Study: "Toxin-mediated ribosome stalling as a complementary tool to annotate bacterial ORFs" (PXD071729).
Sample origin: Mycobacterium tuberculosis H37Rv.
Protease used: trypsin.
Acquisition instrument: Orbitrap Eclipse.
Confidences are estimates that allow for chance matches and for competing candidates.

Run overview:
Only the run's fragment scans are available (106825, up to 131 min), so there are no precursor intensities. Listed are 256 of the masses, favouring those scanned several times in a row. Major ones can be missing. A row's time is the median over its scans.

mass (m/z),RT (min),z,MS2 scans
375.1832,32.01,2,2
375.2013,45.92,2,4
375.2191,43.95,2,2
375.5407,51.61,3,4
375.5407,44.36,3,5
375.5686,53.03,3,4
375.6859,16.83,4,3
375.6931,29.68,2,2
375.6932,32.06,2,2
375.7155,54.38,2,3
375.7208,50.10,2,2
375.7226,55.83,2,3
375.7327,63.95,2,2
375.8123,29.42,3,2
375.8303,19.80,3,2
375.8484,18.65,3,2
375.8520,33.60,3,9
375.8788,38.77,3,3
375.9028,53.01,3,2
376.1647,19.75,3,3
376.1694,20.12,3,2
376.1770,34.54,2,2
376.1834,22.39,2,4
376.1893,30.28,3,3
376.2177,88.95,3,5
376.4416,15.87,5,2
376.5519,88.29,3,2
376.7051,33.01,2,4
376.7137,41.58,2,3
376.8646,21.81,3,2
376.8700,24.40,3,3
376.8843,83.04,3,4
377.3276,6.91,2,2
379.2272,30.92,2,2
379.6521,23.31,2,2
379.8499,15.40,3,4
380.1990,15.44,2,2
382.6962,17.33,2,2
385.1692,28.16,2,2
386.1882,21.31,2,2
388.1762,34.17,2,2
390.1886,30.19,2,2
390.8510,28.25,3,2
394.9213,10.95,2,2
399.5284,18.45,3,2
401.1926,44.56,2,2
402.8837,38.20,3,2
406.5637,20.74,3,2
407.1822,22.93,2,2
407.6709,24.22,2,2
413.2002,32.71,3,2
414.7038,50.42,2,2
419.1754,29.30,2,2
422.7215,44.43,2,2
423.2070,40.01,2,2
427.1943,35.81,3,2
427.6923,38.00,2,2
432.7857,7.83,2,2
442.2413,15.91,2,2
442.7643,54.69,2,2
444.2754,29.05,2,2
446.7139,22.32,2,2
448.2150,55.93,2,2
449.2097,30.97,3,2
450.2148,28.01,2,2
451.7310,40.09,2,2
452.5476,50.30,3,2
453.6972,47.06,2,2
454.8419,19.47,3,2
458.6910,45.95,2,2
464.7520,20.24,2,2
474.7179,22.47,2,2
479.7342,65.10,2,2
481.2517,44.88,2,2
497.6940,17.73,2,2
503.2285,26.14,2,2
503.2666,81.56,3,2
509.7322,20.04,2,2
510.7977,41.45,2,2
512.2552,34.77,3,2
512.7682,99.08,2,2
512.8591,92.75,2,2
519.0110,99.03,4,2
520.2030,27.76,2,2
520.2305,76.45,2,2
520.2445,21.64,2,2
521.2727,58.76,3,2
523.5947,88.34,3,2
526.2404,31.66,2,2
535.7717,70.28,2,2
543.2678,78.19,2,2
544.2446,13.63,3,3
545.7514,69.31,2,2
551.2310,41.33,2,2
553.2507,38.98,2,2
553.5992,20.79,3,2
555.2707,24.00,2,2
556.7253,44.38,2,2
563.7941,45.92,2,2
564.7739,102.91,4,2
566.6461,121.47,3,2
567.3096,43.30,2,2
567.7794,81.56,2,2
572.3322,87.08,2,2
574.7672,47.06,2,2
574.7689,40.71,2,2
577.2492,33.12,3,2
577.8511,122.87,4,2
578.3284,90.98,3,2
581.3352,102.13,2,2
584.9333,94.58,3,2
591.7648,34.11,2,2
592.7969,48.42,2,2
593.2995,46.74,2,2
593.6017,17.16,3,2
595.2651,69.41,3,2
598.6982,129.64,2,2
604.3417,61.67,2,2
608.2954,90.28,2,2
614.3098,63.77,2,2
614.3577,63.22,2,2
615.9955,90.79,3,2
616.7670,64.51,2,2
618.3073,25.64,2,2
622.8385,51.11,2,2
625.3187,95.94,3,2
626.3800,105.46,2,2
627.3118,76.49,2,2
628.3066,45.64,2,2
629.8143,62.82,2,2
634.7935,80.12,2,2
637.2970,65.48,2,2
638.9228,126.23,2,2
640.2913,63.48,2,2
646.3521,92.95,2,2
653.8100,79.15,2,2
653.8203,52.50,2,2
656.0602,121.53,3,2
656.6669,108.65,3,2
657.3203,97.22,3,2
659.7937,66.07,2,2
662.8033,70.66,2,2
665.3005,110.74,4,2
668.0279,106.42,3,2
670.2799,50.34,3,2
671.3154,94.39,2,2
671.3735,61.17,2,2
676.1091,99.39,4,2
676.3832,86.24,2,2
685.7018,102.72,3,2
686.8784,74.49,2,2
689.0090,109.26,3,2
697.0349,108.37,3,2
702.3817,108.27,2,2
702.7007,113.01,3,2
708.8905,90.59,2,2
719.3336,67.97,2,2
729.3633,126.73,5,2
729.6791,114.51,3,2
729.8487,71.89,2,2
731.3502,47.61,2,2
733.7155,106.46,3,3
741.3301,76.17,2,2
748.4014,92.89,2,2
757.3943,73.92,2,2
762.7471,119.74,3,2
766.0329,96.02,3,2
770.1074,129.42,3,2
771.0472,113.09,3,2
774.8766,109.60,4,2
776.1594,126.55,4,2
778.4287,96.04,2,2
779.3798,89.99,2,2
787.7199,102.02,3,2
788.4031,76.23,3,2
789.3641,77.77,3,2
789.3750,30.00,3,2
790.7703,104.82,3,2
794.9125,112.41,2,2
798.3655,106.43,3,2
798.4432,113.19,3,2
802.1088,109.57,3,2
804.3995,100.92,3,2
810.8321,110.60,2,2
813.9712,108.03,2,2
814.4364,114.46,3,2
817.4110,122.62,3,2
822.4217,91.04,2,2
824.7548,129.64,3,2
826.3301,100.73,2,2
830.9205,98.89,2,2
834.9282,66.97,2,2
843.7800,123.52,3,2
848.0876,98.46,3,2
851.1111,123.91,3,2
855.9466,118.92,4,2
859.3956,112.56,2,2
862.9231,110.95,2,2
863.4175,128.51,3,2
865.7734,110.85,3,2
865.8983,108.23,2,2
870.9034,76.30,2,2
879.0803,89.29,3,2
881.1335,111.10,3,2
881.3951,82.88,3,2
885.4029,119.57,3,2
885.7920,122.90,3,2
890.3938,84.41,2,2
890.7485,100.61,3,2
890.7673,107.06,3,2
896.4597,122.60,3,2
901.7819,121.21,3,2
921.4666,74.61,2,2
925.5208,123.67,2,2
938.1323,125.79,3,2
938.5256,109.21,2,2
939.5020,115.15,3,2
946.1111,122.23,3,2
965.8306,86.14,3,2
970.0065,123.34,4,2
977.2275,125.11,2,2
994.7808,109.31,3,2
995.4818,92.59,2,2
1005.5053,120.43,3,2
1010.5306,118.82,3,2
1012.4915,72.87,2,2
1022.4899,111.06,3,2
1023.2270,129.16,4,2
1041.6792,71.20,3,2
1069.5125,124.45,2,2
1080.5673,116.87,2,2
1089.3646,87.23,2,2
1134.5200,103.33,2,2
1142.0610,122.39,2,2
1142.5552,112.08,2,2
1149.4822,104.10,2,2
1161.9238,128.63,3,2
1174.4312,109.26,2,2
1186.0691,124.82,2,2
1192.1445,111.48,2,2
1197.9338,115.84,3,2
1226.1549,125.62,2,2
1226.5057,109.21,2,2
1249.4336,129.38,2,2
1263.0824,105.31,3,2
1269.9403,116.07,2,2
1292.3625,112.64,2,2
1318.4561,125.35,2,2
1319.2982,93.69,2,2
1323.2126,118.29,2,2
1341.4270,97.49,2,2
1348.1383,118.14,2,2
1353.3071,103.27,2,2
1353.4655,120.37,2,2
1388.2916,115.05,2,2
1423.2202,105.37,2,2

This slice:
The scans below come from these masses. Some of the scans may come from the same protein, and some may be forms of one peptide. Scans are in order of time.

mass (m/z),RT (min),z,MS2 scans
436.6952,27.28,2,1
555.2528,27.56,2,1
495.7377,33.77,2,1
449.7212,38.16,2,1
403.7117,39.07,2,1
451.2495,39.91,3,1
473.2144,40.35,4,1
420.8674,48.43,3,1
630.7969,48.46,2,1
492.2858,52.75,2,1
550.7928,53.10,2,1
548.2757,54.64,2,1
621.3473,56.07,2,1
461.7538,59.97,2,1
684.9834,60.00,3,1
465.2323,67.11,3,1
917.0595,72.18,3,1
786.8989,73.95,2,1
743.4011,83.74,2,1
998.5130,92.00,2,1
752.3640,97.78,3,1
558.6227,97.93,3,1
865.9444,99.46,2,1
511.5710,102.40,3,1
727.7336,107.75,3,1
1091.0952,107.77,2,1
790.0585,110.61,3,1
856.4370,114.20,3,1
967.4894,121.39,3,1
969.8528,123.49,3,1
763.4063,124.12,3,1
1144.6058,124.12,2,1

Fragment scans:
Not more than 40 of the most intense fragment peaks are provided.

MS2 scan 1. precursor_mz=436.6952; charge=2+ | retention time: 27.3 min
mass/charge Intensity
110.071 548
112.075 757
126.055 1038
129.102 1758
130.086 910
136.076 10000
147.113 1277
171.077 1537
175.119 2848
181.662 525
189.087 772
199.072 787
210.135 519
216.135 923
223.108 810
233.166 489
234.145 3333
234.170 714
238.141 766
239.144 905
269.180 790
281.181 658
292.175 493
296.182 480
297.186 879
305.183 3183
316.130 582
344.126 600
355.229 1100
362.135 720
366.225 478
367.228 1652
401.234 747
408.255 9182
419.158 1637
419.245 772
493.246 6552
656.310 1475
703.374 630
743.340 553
What each peak is: 136.076 [Imm-Y] | 493.246 [y5+] | 234.145 [y2+] | 305.183 [y3+] | 129.102 [y1-H2O+] | 419.158 [b4-H2O+] | 656.310 [y6+] | 147.113 [y1+] | 216.135 [y2-H2O+] | 130.086 [y1-NH3+] | 199.072 [b2-H2O+] | 189.087 [a2+] | 362.135 [b3-H2O+] | 743.340 [y7+]
Best candidate: ESYGMASK
Certainty: 0.99
Not ruled out: none found
Source protein: GMP reductase (guaB1, P9WKI3)

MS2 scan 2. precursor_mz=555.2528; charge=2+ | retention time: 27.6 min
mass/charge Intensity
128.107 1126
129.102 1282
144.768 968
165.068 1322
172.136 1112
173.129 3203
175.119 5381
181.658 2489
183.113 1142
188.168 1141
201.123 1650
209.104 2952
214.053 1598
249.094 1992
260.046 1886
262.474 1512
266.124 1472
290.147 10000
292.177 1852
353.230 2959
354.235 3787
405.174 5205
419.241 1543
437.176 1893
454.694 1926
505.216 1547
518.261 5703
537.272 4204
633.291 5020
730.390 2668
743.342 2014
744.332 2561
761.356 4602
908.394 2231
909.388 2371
What each peak is: no assignments
Best candidate: none found

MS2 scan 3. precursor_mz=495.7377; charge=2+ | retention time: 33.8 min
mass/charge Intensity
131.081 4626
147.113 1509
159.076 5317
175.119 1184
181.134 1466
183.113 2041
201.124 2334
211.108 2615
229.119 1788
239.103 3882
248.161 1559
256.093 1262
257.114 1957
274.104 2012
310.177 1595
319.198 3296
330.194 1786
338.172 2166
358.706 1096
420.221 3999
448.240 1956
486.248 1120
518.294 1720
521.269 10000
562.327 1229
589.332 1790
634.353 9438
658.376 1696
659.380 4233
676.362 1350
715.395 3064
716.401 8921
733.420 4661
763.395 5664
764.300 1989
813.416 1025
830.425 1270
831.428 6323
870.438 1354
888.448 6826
What each peak is: 764.300 [y7+] | 175.119 [y1+]
Best candidate: LLC(cam)AEGDGR
Certainty: 0.90
Not ruled out: none found
Source protein: Probable acyl-CoA dehydrogenase FadE21 (fadE21, I6XFA9)
Likely also present: TGDGPLEATK [z=2] - 147.113 [y1+] | 159.076 [b2+] | 248.161 [y2+] | 274.104 [b3+] | 319.198 [y3+] | 448.240 [y4+] | 658.376 [y6+] | 715.395 [y7+] | 830.425 [y8+]

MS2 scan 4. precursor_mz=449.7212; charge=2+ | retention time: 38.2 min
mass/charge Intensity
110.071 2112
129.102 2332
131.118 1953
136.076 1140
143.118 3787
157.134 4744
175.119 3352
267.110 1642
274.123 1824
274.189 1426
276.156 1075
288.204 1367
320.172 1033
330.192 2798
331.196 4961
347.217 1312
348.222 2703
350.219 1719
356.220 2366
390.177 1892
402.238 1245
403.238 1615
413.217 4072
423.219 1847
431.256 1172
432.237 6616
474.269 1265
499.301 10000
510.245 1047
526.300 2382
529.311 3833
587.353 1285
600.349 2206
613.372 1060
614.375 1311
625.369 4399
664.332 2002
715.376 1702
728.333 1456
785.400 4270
What each peak is: 331.196 [y3-CH4SO+] | 143.118 [a2+] | 129.102 [y1-H2O+] | 664.332 [y6-CH4SO+] | 728.333 [y6+]
Best candidate: AVAFDTM(ox)K
Certainty: 0.60
Not ruled out: none found
Source protein: Metal-dependent hydrolase (Rv2777c, O33319), if the peptide is right

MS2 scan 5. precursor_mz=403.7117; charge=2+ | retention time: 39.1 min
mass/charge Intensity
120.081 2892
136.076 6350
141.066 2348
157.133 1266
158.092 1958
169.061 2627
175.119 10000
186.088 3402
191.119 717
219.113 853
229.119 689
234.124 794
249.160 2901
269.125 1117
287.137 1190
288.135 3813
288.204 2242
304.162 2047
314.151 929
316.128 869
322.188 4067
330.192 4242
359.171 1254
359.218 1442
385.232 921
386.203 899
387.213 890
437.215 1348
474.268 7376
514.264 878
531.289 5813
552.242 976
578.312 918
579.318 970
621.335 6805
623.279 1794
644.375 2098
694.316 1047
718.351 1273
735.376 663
What each peak is: 175.119 [y1+] | 474.268 [y4+] | 621.335 [y5+] | 186.088 [b2+] | 120.081 [Imm-F] | 169.061 [b2-NH3+] | 304.162 [y2+] | 158.092 [a2+] | 718.351 [y6-NH3+] | 287.137 [y2-NH3+] | 386.203 [y3-NH3+] | 316.128 [b3-NH3+] | 219.113 [int. FA] | 191.119 [int. FA-CO] | 229.119 [int. VE] | 735.376 [y6+]
Best candidate: ANFAVER
Certainty: 0.99
Not ruled out: none found
Source protein: Probable acyl-CoA dehydrogenase FadE21 (fadE21, I6XFA9)
Likely also present: LAADDFR [z=2] - 322.188 [y2+] | 437.215 [y3+] | 552.242 [y4+] | 623.279 [y5+] | 694.316 [y6+]

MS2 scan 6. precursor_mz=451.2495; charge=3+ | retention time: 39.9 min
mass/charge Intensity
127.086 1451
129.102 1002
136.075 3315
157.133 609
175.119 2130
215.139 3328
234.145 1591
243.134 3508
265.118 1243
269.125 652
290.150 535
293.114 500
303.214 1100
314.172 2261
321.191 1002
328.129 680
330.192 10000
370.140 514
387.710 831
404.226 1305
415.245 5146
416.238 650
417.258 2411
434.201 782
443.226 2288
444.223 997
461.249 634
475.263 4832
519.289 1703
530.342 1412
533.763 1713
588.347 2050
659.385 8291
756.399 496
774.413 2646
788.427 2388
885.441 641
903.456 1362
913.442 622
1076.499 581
What each peak is: 175.119 [y1+] | 519.289 [y5+] | 903.456 [b8-NH3+] | 129.102 [b2++]
Best candidate: KKNDFTVSAVSR
Certainty: 0.90
Not ruled out: none found
Source protein: Cell division protein CrgA (crgA, P9WP57)
Likely also present: IEAIAATGR [z=2] - 243.134 [b2+] | 314.172 [b3+] | 404.226 [y4+] | 475.263 [y5+] | 588.347 [y6+] | 659.385 [y7+] | 788.427 [y8+]

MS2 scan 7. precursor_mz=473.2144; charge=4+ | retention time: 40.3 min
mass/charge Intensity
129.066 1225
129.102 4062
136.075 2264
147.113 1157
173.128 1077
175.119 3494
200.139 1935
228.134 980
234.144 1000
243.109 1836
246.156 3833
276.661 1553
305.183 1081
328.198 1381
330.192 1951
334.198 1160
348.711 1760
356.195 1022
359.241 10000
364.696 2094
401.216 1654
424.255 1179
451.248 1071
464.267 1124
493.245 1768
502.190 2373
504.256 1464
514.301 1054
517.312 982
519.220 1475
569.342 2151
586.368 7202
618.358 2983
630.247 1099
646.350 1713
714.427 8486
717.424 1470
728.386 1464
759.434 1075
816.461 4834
Relative to scan 1, the neutral mass is about 1017.45 Da heavier. Recurring here: scan 1's y1+, y2+, y3+ and y5+.
What each peak is: 129.102 [y1-H2O+] | 502.190 [b4+] | 136.075 [Imm-Y] | 493.245 [y5+] | 147.113 [y1+] | 630.247 [b5+] | 305.183 [y3+] | 234.144 [y2+]
Best candidate: DRDDQPYKESYGMASK
Certainty: 0.90
Not ruled out: none found
Source protein: GMP reductase (guaB1, P9WKI3)
Likely also present: KGLADTALR [z=2] - 175.119 [y1+] | 359.241 [y3+] | 646.350 [y6+] | 759.434 [y7+] | 816.461 [y8+]

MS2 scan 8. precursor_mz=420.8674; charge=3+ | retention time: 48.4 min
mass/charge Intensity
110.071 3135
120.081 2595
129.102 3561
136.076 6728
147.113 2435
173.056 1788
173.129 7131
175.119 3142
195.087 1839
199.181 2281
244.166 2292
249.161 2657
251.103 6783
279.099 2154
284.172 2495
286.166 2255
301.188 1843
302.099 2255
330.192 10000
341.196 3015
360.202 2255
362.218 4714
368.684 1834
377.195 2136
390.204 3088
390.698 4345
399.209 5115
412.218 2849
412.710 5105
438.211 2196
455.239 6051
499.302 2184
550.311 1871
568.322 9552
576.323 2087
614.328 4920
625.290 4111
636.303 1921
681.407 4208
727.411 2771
What each peak is: 568.322 [y5+] | 136.076 [Imm-Y] | 455.239 [y4+] | 681.407 [y6+] | 129.102 [y1-H2O+] | 110.071 [Imm-H] | 341.196 [y3+] | 284.172 [y2+] | 147.113 [y1+] | 302.099 [b3+] | 438.211 [y4-NH3+] | 173.056 [b2+]
Best candidate: DGEDYILNGHK
Certainty: 0.99
Not ruled out: none found
Source protein: Probable acyl-CoA dehydrogenase FadE21 (fadE21, I6XFA9)

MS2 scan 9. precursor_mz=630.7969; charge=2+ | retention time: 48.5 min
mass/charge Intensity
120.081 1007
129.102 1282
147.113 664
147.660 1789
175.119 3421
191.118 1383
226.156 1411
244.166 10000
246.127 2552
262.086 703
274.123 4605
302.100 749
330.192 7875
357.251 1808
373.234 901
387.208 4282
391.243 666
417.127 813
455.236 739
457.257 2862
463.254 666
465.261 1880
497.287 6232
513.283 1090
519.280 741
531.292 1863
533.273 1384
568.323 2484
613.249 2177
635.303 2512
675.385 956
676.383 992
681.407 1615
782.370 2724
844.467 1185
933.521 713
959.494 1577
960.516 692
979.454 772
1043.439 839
The same neutral mass as scan 8, in a different charge state and at about the same time. Shared peaks include scan 8's b3+, y1+, y4+, y5+ and y6+.
What each peak is: 568.323 [y5+] | 681.407 [y6+] | 959.494 [y8+] | 129.102 [y1-H2O+] | 844.467 [y7+] | 417.127 [b4+] | 302.100 [b3+] | 455.236 [y4+] | 147.113 [y1+]
Best candidate: DGEDYILNGHK
Certainty: 0.90
Not ruled out: none found
Source protein: Probable acyl-CoA dehydrogenase FadE21 (fadE21, I6XFA9)

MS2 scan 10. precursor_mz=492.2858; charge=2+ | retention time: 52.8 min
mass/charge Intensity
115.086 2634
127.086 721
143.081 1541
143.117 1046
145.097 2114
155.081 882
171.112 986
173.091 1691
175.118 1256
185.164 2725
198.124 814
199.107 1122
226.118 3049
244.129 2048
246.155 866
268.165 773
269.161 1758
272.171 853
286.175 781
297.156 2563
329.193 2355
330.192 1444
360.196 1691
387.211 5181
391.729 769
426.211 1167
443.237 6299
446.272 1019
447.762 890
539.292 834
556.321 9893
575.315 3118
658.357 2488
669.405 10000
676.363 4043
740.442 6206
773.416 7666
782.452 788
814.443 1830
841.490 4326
What each peak is: 669.405 [y6+] | 556.321 [y5+] | 443.237 [y4+] | 740.442 [y7+] | 841.490 [y8+] | 226.118 [b3-H2O+] | 115.086 [a2+] | 297.156 [b4-H2O+] | 329.193 [y3+] | 145.097 [int. AT-CO] | 244.129 [b3+] | 173.091 [int. AT] | 143.081 [b2+] | 175.118 [y1+] | 426.211 [y4-NH3+] | 447.762 [y9-H2O++] | 155.081 [int. GP] | 272.171 [y2+] | 539.292 [y5-NH3+] | 286.175 [int. TAL] | 268.165 [int. TAL-H2O] | 127.086 [int. GP-CO]
Best candidate: AATALLNGPR
Certainty: 0.99
Not ruled out: none found
Source protein: Conserved protein (Rv2114, O33249)

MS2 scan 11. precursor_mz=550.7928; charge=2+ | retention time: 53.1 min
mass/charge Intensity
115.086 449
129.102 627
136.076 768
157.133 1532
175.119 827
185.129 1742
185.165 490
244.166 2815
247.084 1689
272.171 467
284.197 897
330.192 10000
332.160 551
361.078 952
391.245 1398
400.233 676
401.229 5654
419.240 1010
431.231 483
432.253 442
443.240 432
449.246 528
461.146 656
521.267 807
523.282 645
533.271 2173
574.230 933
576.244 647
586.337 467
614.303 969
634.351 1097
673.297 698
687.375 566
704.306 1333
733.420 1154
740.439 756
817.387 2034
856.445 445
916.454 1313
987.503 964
What each peak is: 244.166 [y2+] | 817.387 [y7+] | 185.129 [b2+] | 157.133 [a2+] | 704.306 [y6+] | 916.454 [y8+] | 987.503 [y9+] | 284.197 [b3+] | 461.146 [int. QC(cam)GD] | 576.244 [y5+] | 129.102 [y1-H2O+]
Best candidate: LAVLQC(cam)GDPK
Certainty: 0.99
Not ruled out: none found
Source protein: Probable peptidyl-prolyl cis-trans isomerase B (ppiB, P9WHW1)

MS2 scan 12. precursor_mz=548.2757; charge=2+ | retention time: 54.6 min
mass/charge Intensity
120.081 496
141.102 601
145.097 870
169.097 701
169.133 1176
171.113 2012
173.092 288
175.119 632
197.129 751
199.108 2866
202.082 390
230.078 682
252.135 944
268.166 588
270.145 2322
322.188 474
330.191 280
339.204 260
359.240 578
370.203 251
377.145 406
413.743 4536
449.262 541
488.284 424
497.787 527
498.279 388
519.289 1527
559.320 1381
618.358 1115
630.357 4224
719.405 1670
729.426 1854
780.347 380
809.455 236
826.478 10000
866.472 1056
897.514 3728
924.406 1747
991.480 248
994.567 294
What each peak is: 719.405 [y7+] | 519.289 [y5+] | 618.358 [y6+] | 866.472 [y8+] | 230.078 [b2+] | 175.119 [y1+] | 120.081 [Imm-F] | 377.145 [b3+] | 202.082 [a2+]
Best candidate: NDFTVSAVSR
Certainty: 0.90
Not ruled out: none found
Source protein: Cell division protein CrgA (crgA, P9WP57)
Likely also present: TPAPVAAEIAR [z=2] - 199.108 [b2+] | 270.145 [b3+] | 359.240 [y3+] | 488.284 [y4+] | 559.320 [y5+] | 630.357 [y6+] | 729.426 [y7+] | 826.478 [y8+] | 897.514 [y9+] | 994.567 [y10+]

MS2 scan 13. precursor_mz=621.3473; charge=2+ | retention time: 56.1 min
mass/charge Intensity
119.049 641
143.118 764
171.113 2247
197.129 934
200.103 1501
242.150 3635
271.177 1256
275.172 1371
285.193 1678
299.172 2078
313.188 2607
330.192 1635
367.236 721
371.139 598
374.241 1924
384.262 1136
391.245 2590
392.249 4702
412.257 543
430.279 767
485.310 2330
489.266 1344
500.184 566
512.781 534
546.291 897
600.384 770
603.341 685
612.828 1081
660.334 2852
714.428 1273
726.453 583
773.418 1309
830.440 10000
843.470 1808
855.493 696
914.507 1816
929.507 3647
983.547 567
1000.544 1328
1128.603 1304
What each peak is: 830.440 [y9+] | 929.507 [y10+] | 242.150 [b3+] | 660.334 [y7+] | 313.188 [b4+] | 171.113 [b2+] | 299.172 [int. GAAV] | 374.241 [y4+] | 285.193 [a4+] | 200.103 [int. GAA] | 275.172 [y3+] | 489.266 [y5+] | 1000.544 [y11+] | 773.418 [y8+] | 1128.603 [y13+] | 384.262 [a5+] | 612.828 [p-NH3++] | 546.291 [y6+] | 143.118 [a2+] | 412.257 [b5+]
Best candidate: IGAAVGINGDVGAK
Certainty: 0.99
Not ruled out: none found
Source protein: GMP reductase (guaB1, P9WKI3)

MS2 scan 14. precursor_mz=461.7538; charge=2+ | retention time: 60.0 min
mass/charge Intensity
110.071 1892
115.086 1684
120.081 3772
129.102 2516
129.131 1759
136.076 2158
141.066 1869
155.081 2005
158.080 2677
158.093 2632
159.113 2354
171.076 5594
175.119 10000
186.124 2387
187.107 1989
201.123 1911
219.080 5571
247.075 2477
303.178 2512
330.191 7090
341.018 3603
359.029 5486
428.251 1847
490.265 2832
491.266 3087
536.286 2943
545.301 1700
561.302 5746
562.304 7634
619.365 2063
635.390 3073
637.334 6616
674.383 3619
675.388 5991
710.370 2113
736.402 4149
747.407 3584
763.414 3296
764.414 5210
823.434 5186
What each peak is: 175.119 [y1+] | 637.334 [y5+] | 823.434 [y7+] | 736.402 [y6+] | 120.081 [Imm-F] | 536.286 [y4+] | 158.093 [y1-NH3+] | 159.113 [a2+] | 187.107 [b2+]
Best candidate: VSVTFVDR
Certainty: 0.99
Not ruled out: none found
Source protein: Probable conserved transmembrane protein (Rv3435c, O06252)

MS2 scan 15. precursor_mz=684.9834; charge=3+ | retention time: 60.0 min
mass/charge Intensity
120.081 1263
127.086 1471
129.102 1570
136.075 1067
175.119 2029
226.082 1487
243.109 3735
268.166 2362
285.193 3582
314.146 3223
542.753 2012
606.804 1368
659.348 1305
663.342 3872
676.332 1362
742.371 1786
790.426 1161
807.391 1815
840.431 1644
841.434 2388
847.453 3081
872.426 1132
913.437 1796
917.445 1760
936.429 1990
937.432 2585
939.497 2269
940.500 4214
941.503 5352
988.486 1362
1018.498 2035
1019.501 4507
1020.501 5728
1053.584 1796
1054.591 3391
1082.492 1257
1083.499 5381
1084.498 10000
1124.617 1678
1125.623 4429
What each peak is: 175.119 [y1+] | 917.445 [y10+] | 988.486 [y11+]
Best candidate: DDLSASNM(ox)TIAGGNDGGATLR selected as M+1
Certainty: 0.60
Not ruled out: none found
Source protein: p-hydroxybenzoic acid--AMP ligase FadD22 (fadD22, P9WQ61), if the peptide is right

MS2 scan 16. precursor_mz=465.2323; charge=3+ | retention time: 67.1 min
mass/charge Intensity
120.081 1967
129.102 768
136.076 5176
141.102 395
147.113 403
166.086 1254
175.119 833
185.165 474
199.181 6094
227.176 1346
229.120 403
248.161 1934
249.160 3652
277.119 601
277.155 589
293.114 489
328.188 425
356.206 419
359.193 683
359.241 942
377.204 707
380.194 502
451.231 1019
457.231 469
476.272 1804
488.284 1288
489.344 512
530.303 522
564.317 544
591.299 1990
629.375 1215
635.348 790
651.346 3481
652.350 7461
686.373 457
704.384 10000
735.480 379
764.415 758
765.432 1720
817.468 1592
What each peak is: no assignments
Best candidate: unknown
Seems to contain ions of: LILDVETK [z=2] - 147.113 [y1+] | 227.176 [b2+] | 248.161 [y2+] | 377.204 [y3+] | 476.272 [y4+] | 591.299 [y5+] | 704.384 [y6+] | 817.468 [y7+]

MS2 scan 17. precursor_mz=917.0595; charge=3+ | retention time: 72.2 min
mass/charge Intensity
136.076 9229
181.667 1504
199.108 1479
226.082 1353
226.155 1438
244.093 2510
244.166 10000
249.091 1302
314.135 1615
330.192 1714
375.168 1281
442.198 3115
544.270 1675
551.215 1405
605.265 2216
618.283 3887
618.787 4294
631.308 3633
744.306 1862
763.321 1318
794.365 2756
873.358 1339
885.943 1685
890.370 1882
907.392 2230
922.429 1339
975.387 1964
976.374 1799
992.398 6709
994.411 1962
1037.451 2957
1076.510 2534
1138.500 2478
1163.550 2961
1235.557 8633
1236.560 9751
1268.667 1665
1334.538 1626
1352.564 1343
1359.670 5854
What each peak is: 244.166 [y2+] | 1236.560 [y11+ iso1] | 136.076 [Imm-Y] | 1235.557 [y11+] | 618.787 [y11++ iso1] | 618.283 [y11++] | 631.308 [y6+] | 442.198 [int. PTDQ] | 1037.451 [b11+] | 794.365 [y7+] | 244.093 [int. NE] | 1138.500 [y10+] | 890.370 [b10+] | 744.306 [b9-H2O+] | 544.270 [y5+] | 1334.538 [b14-NH3+] | 314.135 [int. PTD] | 199.108 [int. PT] | 226.155 [y2-H2O+] | 226.082 [int. NE-H2O] | 922.429 [y8+] | 375.168 [int. GPGY]
Best candidate: GDGTGGPGYQFANEYPTDQYSANDPK
Certainty: 0.90
Not ruled out: none found
Source protein: Probable peptidyl-prolyl cis-trans isomerase B (ppiB, P9WHW1)

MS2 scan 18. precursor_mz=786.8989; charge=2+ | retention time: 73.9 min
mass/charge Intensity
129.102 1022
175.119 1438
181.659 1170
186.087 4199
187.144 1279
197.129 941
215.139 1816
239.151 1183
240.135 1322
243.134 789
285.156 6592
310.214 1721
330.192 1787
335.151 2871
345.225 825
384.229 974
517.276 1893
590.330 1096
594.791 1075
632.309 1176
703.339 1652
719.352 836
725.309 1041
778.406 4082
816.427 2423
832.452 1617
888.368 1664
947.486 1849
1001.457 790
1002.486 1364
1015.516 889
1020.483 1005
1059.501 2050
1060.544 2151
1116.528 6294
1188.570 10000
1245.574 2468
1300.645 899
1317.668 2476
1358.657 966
What each peak is: 1116.528 [y12+] | 1245.574 [y13+] | 816.427 [y8+] | 1059.501 [y11+] | 517.276 [y5+] | 215.139 [b2+] | 310.214 [b3-H2O+] | 703.339 [y7+] | 175.119 [y1+] | 1002.486 [y10+] | 187.144 [a2+] | 1358.657 [y14+] | 197.129 [b2-H2O+] | 345.225 [y3+]
Best candidate: LTLEGGGELADGDAVR
Certainty: 0.99
Not ruled out: none found
Source protein: Putative quercetin 2,3-dioxygenase Rv0181c (Rv0181c, P9WI85)
Likely also present: ANVVPATAEAVVDC(cam)R [z=2] - 186.087 [b2+] | 285.156 [b3+] | 335.151 [y2+] | 719.352 [y6+] | 1020.483 [y9+] | 1188.570 [y11+]

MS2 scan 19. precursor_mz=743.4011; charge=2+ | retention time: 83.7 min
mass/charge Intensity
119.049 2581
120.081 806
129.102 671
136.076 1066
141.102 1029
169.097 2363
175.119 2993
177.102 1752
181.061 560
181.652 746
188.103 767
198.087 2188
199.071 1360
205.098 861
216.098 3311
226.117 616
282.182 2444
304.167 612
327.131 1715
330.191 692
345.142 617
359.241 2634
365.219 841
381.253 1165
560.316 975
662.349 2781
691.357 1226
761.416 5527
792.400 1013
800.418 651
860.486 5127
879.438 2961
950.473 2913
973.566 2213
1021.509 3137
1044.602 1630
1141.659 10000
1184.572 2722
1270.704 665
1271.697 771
What each peak is: 1141.659 [y11+] | 761.416 [y7+] | 860.486 [y8+] | 216.098 [b2+] | 175.119 [y1+] | 662.349 [y6+] | 359.241 [y3+] | 282.182 [int. PAL] | 169.097 [int. PA] | 973.566 [y9+] | 198.087 [b2-H2O+] | 327.131 [b3-H2O+] | 1044.602 [y10+] | 199.071 [b2-NH3+] | 381.253 [int. PALV] | 141.102 [int. PA-CO] | 1271.697 [y12+ iso1] | 188.103 [a2+] | 1270.704 [y12+] | 345.142 [b3+]
Best candidate: NTEPALVVTSDALR
Certainty: 0.99
Not ruled out: none found
Source protein: p-hydroxybenzoic acid--AMP ligase FadD22 (fadD22, P9WQ61)
Likely also present: GFVYAASTMGVTGAR [z=2] - 205.098 [b2+] | 304.167 [b3+] | 560.316 [y6+] | 691.357 [y7+] | 792.400 [y8+] | 879.438 [y9+] | 950.473 [y10+] | 1021.509 [y11+] | 1184.572 [y12+]

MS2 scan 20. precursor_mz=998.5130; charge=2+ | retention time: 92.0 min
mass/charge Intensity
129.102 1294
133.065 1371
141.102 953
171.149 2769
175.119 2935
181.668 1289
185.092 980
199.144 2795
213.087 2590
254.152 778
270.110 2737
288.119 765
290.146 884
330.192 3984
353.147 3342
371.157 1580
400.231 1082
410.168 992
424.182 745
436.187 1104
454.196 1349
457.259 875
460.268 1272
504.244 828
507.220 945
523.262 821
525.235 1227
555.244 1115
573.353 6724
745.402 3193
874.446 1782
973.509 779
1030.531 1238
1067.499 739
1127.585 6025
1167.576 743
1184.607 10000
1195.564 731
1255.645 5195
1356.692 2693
What each peak is: 1184.607 [y11+] | 573.353 [y4+] | 1127.585 [y10+] | 1255.645 [y12+] | 745.402 [y6+] | 175.119 [y1+] | 199.144 [b2+] | 171.149 [a2+] | 270.110 [int. PDG] | 1356.692 [y13+] | 213.087 [int. PD] | 874.446 [y7+] | 371.157 [int. PDGT] | 460.268 [y3+] | 1030.531 [y9+] | 555.244 [int. PGVEGD] | 185.092 [int. PD-CO] | 973.509 [y8+] | 254.152 [int. PGV] | 1167.576 [y11-NH3+]
Best candidate: VVAPDGTTAGPGVEGDLWVR
Certainty: 0.99
Not ruled out: none found
Source protein: p-hydroxybenzoic acid--AMP ligase FadD22 (fadD22, P9WQ61)

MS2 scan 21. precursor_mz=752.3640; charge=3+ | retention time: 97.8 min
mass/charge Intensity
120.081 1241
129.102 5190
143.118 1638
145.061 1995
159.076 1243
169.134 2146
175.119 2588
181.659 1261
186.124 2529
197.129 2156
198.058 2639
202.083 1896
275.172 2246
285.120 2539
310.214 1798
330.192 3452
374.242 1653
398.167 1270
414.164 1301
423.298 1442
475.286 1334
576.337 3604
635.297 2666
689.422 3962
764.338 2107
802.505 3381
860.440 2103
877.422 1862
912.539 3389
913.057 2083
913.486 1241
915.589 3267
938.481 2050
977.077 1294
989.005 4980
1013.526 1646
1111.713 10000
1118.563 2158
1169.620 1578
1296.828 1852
What each peak is: 989.005 [y19++] | 635.297 [y6+] | 175.119 [y1+] | 764.338 [y7+] | 860.440 [y16++] | 938.481 [y18++] | 877.422 [y8+] | 120.081 [Imm-F]
Best candidate: M(ox)MTGVGRPQFSAVLEC(cam)ASAAR
Certainty: 0.45
Not ruled out: MM(ox)TGVGRPQFSAVLEC(cam)ASAAR [0.45]
Source protein: GMP reductase (guaB1, P9WKI3)
Likely also present: SGGTEGTQLQGKPVILLTTVGAK [z=3] - 145.061 [b2+] | 202.083 [b3+] | 275.172 [y3+] | 374.242 [y4+] | 475.286 [y5+] | 576.337 [y6+] | 689.422 [y7+] | 802.505 [y8+] | 915.589 [y9+] | 1111.713 [y11+] | 1296.828 [y13+]

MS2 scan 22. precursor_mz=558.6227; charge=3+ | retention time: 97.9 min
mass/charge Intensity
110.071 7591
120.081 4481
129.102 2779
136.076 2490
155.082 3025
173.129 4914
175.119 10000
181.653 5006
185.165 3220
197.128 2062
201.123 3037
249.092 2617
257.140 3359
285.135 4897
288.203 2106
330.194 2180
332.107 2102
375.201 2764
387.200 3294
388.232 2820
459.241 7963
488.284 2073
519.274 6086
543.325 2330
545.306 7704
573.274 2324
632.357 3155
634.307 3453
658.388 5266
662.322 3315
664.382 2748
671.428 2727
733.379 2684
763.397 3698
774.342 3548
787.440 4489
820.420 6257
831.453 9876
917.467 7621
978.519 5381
What each peak is: 175.119 [y1+] | 545.306 [y5+] | 658.388 [y6+] | 787.440 [y7+] | 774.342 [b8+] | 375.201 [y3+] | 488.284 [y4+]
Best candidate: C(cam)VVSAGEALELGLAER
Certainty: 0.90
Not ruled out: none found
Source protein: p-hydroxybenzoic acid--AMP ligase FadD22 (fadD22, P9WQ61)

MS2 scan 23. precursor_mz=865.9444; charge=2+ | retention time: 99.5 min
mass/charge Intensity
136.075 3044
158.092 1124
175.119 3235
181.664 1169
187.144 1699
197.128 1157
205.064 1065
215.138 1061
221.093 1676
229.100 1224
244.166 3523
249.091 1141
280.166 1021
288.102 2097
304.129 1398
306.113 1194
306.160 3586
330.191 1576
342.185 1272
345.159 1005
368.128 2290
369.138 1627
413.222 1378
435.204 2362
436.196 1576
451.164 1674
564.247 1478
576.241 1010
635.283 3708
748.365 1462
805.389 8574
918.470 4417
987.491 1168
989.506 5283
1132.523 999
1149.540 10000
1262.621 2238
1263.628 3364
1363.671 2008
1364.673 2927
Compared with scan 11, the neutral mass is about 630.30 Da heavier. Recurring here: that scan's y2+, y5+ and y9+.
What each peak is: 244.166 [y2+] | 187.144 [a2+] | 987.491 [y9+] | 197.128 [b2-H2O+] | 215.138 [b2+] | 576.241 [y5+]
Best candidate: LTTSPMLAVLQC(cam)GDPK
Certainty: 0.90
Not ruled out: none found
Source protein: Probable peptidyl-prolyl cis-trans isomerase B (ppiB, P9WHW1)
Likely also present: YGM(ox)TLC(cam)ALGIAEEMR [z=2] - 175.119 [y1+] | 221.093 [b2+] | 306.160 [y2+] | 368.128 [b3+] | 435.204 [y3+] | 564.247 [y4+] | 635.283 [y5+] | 748.365 [y6+] | 805.389 [y7+] | 918.470 [y8+] | 989.506 [y9+] | 1149.540 [y10+] | 1262.621 [y11+] | 1363.671 [y12+]

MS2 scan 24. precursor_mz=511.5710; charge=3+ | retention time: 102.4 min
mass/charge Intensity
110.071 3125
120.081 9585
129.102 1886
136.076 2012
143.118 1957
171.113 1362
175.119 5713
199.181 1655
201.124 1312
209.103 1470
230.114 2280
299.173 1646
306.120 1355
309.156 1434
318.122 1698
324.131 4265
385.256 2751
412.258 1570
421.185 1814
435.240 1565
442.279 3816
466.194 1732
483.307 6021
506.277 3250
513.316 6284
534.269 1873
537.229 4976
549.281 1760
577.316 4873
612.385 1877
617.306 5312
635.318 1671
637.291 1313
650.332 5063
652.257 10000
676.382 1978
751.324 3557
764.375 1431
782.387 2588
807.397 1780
What each peak is: 652.257 [y5+] | 120.081 [Imm-F] | 175.119 [y1+] | 617.306 [b6-H2O+] | 537.229 [y4+] | 324.131 [b3+] | 751.324 [y6+] | 110.071 [Imm-H] | 782.387 [b7+] | 534.269 [b5+] | 421.185 [b4+] | 466.194 [y3+] | 318.122 [y2-NH3+] | 635.318 [b6+] | 209.103 [b2+] | 309.156 [b6-H2O++] | 764.375 [b7-H2O+] | 306.120 [b3-H2O+]
Best candidate: HADPLTFVDAMC(cam)R
Certainty: 0.99
Not ruled out: none found
Source protein: p-hydroxybenzoic acid--AMP ligase FadD22 (fadD22, P9WQ61)
Likely also present: TQLLTVAEVAALM(ox)R [z=3] - 230.114 [b2+] | 435.240 [y3+] | 506.277 [y4+] | 577.316 [y5+] | 676.382 [y6+]

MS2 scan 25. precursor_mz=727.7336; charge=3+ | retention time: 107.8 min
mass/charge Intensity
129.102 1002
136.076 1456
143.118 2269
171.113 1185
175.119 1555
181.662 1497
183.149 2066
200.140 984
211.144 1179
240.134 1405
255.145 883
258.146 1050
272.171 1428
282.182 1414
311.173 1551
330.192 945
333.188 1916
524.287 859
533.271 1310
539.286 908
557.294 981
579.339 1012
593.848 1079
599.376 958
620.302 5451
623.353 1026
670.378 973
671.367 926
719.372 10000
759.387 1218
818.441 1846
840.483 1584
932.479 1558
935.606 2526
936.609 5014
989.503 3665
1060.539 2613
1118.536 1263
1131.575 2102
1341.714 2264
What each peak is: 719.372 [y7+] | 620.302 [y6+] | 989.503 [y10+] | 1060.539 [y11+] | 143.118 [a2+] | 1341.714 [y14+] | 1131.575 [y12+] | 183.149 [int. LP-CO] | 333.188 [y3+] | 818.441 [y8+] | 840.483 [b9+] | 932.479 [y9+] | 175.119 [y1+] | 311.173 [b4-H2O+] | 282.182 [int. PLA] | 240.134 [b3-H2O+] | 533.271 [y5+] | 171.113 [b2+] | 211.144 [int. LP] | 258.146 [b3+] | 557.294 [b6+] | 670.378 [b7+] | 671.367 [y14++] | 539.286 [b6-H2O+] | 524.287 [int. PLAAGN]
Best candidate: AVSALDLGLPLAAGNVVSAEGTR
Certainty: 0.99
Not ruled out: none found
Source protein: GMP reductase (guaB1, P9WKI3)

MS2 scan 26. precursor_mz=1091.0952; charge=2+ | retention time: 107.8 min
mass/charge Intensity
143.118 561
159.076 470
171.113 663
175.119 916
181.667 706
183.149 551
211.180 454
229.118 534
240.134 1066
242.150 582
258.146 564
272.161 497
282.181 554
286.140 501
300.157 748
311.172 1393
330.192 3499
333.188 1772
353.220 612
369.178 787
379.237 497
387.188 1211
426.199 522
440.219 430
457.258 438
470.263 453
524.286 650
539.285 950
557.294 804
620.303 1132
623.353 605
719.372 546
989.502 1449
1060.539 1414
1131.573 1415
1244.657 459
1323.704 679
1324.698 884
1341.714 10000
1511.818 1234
Same neutral mass as scan 25, in a different charge state and at about the same time. Recurring here: that scan's y1+, y3+, y6+, y7+, y10+, y11+, y12+ and y14+.
What each peak is: 1341.714 [y14+] | 333.188 [y3+] | 989.502 [y10+] | 1131.573 [y12+] | 1060.539 [y11+] | 311.172 [b4-H2O+] | 1511.818 [y16+] | 387.188 [int. SALD] | 620.303 [y6+] | 240.134 [b3-H2O+] | 539.285 [b6-H2O+] | 175.119 [y1+] | 1324.698 [y14-NH3+] | 557.294 [b6+] | 300.157 [int. ALD] | 1323.704 [y14-H2O+] | 171.113 [b2+] | 524.286 [int. PLAAGN] | 353.220 [int. PLAA] | 258.146 [b3+] | 143.118 [a2+] | 282.181 [int. PLA] | 719.372 [y7+] | 229.118 [int. LD] | 286.140 [int. DLG] | 272.161 [int. SAL] | 159.076 [int. SA] | 1244.657 [y13+]
Best candidate: AVSALDLGLPLAAGNVVSAEGTR
Certainty: 0.99
Not ruled out: none found
Source protein: GMP reductase (guaB1, P9WKI3)

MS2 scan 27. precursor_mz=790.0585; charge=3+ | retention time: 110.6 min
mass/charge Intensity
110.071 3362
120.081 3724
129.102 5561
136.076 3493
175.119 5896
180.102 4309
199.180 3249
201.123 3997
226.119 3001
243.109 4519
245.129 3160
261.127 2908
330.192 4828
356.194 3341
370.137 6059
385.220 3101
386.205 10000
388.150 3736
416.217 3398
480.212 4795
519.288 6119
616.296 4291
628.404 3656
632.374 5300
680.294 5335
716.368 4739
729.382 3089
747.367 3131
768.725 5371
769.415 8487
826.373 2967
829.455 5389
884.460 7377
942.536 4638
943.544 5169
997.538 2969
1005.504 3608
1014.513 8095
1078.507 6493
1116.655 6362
What each peak is: 884.460 [y8+] | 519.288 [y5+] | 175.119 [y1+] | 768.725 [p-CH4SO+++] | 632.374 [y6+] | 110.071 [Imm-H] | 385.220 [y7++] | 997.538 [y9+]
Best candidate: M(ox)GLDPDRGGVEDLIDHITSGVR
Certainty: 0.90
Not ruled out: none found
Source protein: GMP reductase (guaB1, P9WKI3)

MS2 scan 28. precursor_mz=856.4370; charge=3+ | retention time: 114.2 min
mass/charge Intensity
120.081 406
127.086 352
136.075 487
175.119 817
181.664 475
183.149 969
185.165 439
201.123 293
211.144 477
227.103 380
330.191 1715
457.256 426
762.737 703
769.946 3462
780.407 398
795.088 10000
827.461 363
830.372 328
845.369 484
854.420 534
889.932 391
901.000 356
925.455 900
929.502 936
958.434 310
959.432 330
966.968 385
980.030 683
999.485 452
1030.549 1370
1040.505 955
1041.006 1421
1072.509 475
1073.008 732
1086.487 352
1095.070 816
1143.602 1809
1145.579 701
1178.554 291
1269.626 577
What each peak is: 1041.006 [y18-CH4SO++ iso1] | 1040.505 [y18-CH4SO++] | 925.455 [y16++] | 175.119 [y1+] | 1073.008 [y18++ iso1] | 854.420 [y14++] | 1072.509 [y18++] | 185.165 [a2+] | 120.081 [Imm-F] | 889.932 [y15++]
Best candidate: VLPIFM(ox)AASQEC(cam)INAALQDFRR selected as M+1
Certainty: 0.60
Not ruled out: none found
Source protein: Uncharacterized protein Rv1360 (Rv1360, P9WM03), if the peptide is right

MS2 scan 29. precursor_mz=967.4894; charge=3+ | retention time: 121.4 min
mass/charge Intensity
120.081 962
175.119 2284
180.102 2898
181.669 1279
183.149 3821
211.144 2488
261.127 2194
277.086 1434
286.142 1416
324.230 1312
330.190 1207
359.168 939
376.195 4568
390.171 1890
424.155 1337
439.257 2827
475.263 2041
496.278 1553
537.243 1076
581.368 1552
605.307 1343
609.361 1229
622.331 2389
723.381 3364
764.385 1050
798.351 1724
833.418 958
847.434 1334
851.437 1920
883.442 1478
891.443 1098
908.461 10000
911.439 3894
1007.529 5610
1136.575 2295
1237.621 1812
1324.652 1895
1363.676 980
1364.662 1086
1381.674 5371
What each peak is: 908.461 [y8+] | 1007.529 [y9+] | 1381.674 [y13+] | 376.195 [y3+] | 911.439 [b8+] | 183.149 [int. IP-CO] | 723.381 [y6+] | 439.257 [int. PILD] | 211.144 [int. IP] | 622.331 [y5+] | 1136.575 [y10+] | 175.119 [y1+] | 261.127 [b2+] | 475.263 [y4+] | 851.437 [y7+] | 1324.652 [y12+] | 390.171 [b3+] | 1237.621 [y11+] | 798.351 [b7+] | 496.278 [int. PILDG] | 883.442 [a8+] | 277.086 [int. M(ox)E] | 286.142 [int. LDG] | 605.307 [y5-NH3+] | 424.155 [int. M(ox)EF] | 847.434 [b8-CH4SO+] | 324.230 [int. IPI] | 609.361 [int. PILDGI] | 537.243 [b4+] | 120.081 [Imm-F] | 359.168 [y3-NH3+]
Best candidate: LM(ox)EFFGGIPILDGIGSTEVGQTFVSNR
Certainty: 0.99
Not ruled out: none found
Source protein: p-hydroxybenzoic acid--AMP ligase FadD22 (fadD22, P9WQ61)

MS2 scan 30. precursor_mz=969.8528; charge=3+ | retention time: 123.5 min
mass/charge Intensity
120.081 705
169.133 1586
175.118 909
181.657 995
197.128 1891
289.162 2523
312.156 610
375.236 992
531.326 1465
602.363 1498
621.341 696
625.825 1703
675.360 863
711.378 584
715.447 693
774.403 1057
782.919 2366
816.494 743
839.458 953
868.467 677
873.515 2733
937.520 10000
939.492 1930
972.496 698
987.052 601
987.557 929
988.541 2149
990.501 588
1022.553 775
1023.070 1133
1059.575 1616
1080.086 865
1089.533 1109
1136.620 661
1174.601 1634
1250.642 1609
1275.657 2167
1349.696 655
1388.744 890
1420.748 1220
What each peak is: 873.515 [y9+] | 1275.657 [y13+] | 988.541 [y10+] | 939.492 [b8+] | 197.128 [int. PV] | 625.825 [b11++] | 1174.601 [y12+] | 1059.575 [y11+] | 1250.642 [b11+] | 169.133 [int. PV-CO] | 602.363 [b5+] | 531.326 [y5+] | 1420.748 [b13+] | 375.236 [y3+] | 175.118 [y1+] | 1388.744 [y14+] | 1080.086 [y22-H2O++] | 675.360 [b12++] | 816.494 [y8+] | 120.081 [Imm-F] | 715.447 [y7+] | 868.467 [b7+] | 1349.696 [b12+] | 312.156 [int. PVD]
Best candidate: IFDLLEHAPVDVAVLTDADGTLAGVLSR
Certainty: 0.99
Not ruled out: none found
Source protein: GMP reductase (guaB1, P9WKI3)

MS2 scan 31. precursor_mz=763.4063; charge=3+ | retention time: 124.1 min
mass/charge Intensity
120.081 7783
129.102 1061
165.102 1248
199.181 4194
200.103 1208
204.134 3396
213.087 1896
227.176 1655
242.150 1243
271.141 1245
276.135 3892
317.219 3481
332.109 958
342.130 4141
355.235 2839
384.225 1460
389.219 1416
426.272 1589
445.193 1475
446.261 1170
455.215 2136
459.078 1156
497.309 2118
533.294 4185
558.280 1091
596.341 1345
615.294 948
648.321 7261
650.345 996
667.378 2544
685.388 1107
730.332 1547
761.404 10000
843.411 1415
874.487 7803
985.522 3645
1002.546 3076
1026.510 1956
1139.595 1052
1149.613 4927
What each peak is: 761.404 [y7+] | 874.487 [y8+] | 120.081 [Imm-F] | 648.321 [y6+] | 1149.613 [y10+] | 199.181 [a2+] | 533.294 [y5+] | 342.130 [int. PDE] | 276.135 [int. FQ] | 985.522 [y9-NH3+] | 317.219 [y3+] | 204.134 [y2+] | 1002.546 [y9+] | 355.235 [b3+] | 667.378 [b7-H2O+] | 455.215 [int. PDEI] | 497.309 [b5+] | 1026.510 [b10+] | 213.087 [int. PD] | 227.176 [b2+] | 426.272 [b4+] | 445.193 [int. IDSE] | 384.225 [int. IQAA] | 389.219 [int. IFQ] | 271.141 [int. QAA] | 242.150 [int. IQ] | 200.103 [int. QA] | 446.261 [y4+] | 685.388 [b7+] | 129.102 [y1-H2O+] | 1139.595 [b11+] | 332.109 [int. DSE]
Best candidate: LIQAASTPDEIFQLIDSELGK
Certainty: 0.99
Not ruled out: none found
Source protein: p-hydroxybenzoic acid--AMP ligase FadD22 (fadD22, P9WQ61)

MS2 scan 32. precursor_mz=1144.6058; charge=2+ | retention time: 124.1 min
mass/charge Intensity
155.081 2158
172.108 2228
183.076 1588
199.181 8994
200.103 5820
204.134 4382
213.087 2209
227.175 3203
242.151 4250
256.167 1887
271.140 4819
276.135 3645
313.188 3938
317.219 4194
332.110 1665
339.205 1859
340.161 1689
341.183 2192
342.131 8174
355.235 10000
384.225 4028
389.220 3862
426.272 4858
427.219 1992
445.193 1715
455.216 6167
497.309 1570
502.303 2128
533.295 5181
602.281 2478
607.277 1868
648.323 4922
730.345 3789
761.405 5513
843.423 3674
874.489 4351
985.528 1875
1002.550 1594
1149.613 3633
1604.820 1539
Same neutral mass as scan 31, at another charge and at about the same time. The peaks in common include scan 31's y2+, y3+, y5+, y6+, y7+, y8+, y9+ and y10+.
What each peak is: 355.235 [b3+] | 199.181 [a2+] | 342.131 [int. PDE] | 455.216 [int. PDEI] | 200.103 [int. QA] | 761.405 [y7+] | 533.295 [y5+] | 648.323 [y6+] | 426.272 [b4+] | 271.140 [int. QAA] | 204.134 [y2+] | 874.489 [y8+] | 242.151 [int. IQ] | 317.219 [y3+] | 384.225 [int. IQAA] | 313.188 [int. IQA] | 389.220 [int. IFQ] | 730.345 [int. PDEIFQ] | 276.135 [int. FQ] | 1149.613 [y10+] | 227.175 [b2+] | 602.281 [int. PDEIF] | 172.108 [int. QA-CO] | 213.087 [int. PD] | 502.303 [int. IFQL] | 985.528 [y9-NH3+] | 445.193 [int. IDSE] | 332.110 [int. DSE] | 1002.550 [y9+] | 497.309 [b5+]
Best candidate: LIQAASTPDEIFQLIDSELGK
Certainty: 0.99
Not ruled out: none found
Source protein: p-hydroxybenzoic acid--AMP ligase FadD22 (fadD22, P9WQ61)

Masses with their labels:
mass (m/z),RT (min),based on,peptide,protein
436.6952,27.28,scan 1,ESYGMASK,guaB1
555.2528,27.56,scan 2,unknown,-
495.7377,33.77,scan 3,LLC(cam)AEGDGR,fadE21
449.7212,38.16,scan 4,AVAFDTM(ox)K (uncertain),"Metal-dependent hydrolase (O33319), if the peptide is right"
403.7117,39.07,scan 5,ANFAVER,fadE21
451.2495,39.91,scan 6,KKNDFTVSAVSR,crgA
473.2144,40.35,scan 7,DRDDQPYKESYGMASK,guaB1
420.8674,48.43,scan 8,DGEDYILNGHK,fadE21
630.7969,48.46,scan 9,DGEDYILNGHK,fadE21
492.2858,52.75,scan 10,AATALLNGPR,Conserved protein (O33249)
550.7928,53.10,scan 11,LAVLQC(cam)GDPK,ppiB
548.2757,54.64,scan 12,NDFTVSAVSR,crgA
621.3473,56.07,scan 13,IGAAVGINGDVGAK,guaB1
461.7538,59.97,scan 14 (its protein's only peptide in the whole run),VSVTFVDR,Probable conserved transmembrane protein (O06252) (rests on one peptide)
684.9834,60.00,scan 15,DDLSASNM(ox)TIAGGNDGGATLR selected as M+1 (uncertain),"fadD22, if the peptide is right"
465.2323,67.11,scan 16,unknown,-
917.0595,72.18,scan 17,GDGTGGPGYQFANEYPTDQYSANDPK,ppiB
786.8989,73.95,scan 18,LTLEGGGELADGDAVR,Rv0181c
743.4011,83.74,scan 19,NTEPALVVTSDALR,fadD22
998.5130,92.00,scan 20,VVAPDGTTAGPGVEGDLWVR,fadD22
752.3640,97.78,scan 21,M(ox)MTGVGRPQFSAVLEC(cam)ASAAR (site uncertain),guaB1
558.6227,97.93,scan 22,C(cam)VVSAGEALELGLAER,fadD22
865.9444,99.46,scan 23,LTTSPMLAVLQC(cam)GDPK,ppiB
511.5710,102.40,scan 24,HADPLTFVDAMC(cam)R,fadD22
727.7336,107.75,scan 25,AVSALDLGLPLAAGNVVSAEGTR,guaB1
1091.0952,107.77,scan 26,AVSALDLGLPLAAGNVVSAEGTR,guaB1
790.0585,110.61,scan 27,M(ox)GLDPDRGGVEDLIDHITSGVR,guaB1
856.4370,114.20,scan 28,VLPIFM(ox)AASQEC(cam)INAALQDFRR selected as M+1 (uncertain),"Rv1360, if the peptide is right"
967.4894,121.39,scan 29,LM(ox)EFFGGIPILDGIGSTEVGQTFVSNR,fadD22
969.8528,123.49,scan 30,IFDLLEHAPVDVAVLTDADGTLAGVLSR,guaB1
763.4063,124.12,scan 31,LIQAASTPDEIFQLIDSELGK,fadD22
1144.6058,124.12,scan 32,LIQAASTPDEIFQLIDSELGK,fadD22

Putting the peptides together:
- Scans 1, 7, 13, 21, 25, 26, 27 and 30: 7 peptides of GMP reductase (guaB1, P9WKI3). These scans cover residues 170-197, 218-231, 261-283, 307-327, 375-390 and 420-441 of its 479 residues.
- Scans 3, 5, 8 and 9: 3 peptides of Probable acyl-CoA dehydrogenase FadE21 (fadE21, I6XFA9). These scans cover residues 163-173, 248-256 and 261-267 of its 410 residues.
- Scans 6 and 12: 2 peptides of Cell division protein CrgA (crgA, P9WP57). These scans cover residues 8-19 of its 93 residues.
- Scans 11, 17 and 23: 3 peptides of Probable peptidyl-prolyl cis-trans isomerase B (ppiB, P9WHW1). These scans cover residues 185-226 of its 308 residues.
- Scans 19, 20, 22, 24, 29, 31 and 32: 6 peptides of p-hydroxybenzoic acid--AMP ligase FadD22 (fadD22, P9WQ61). These scans cover residues 100-113, 167-179, 264-306, 326-345 and 685-705 of its 705 residues. Scan 15 may belong here too.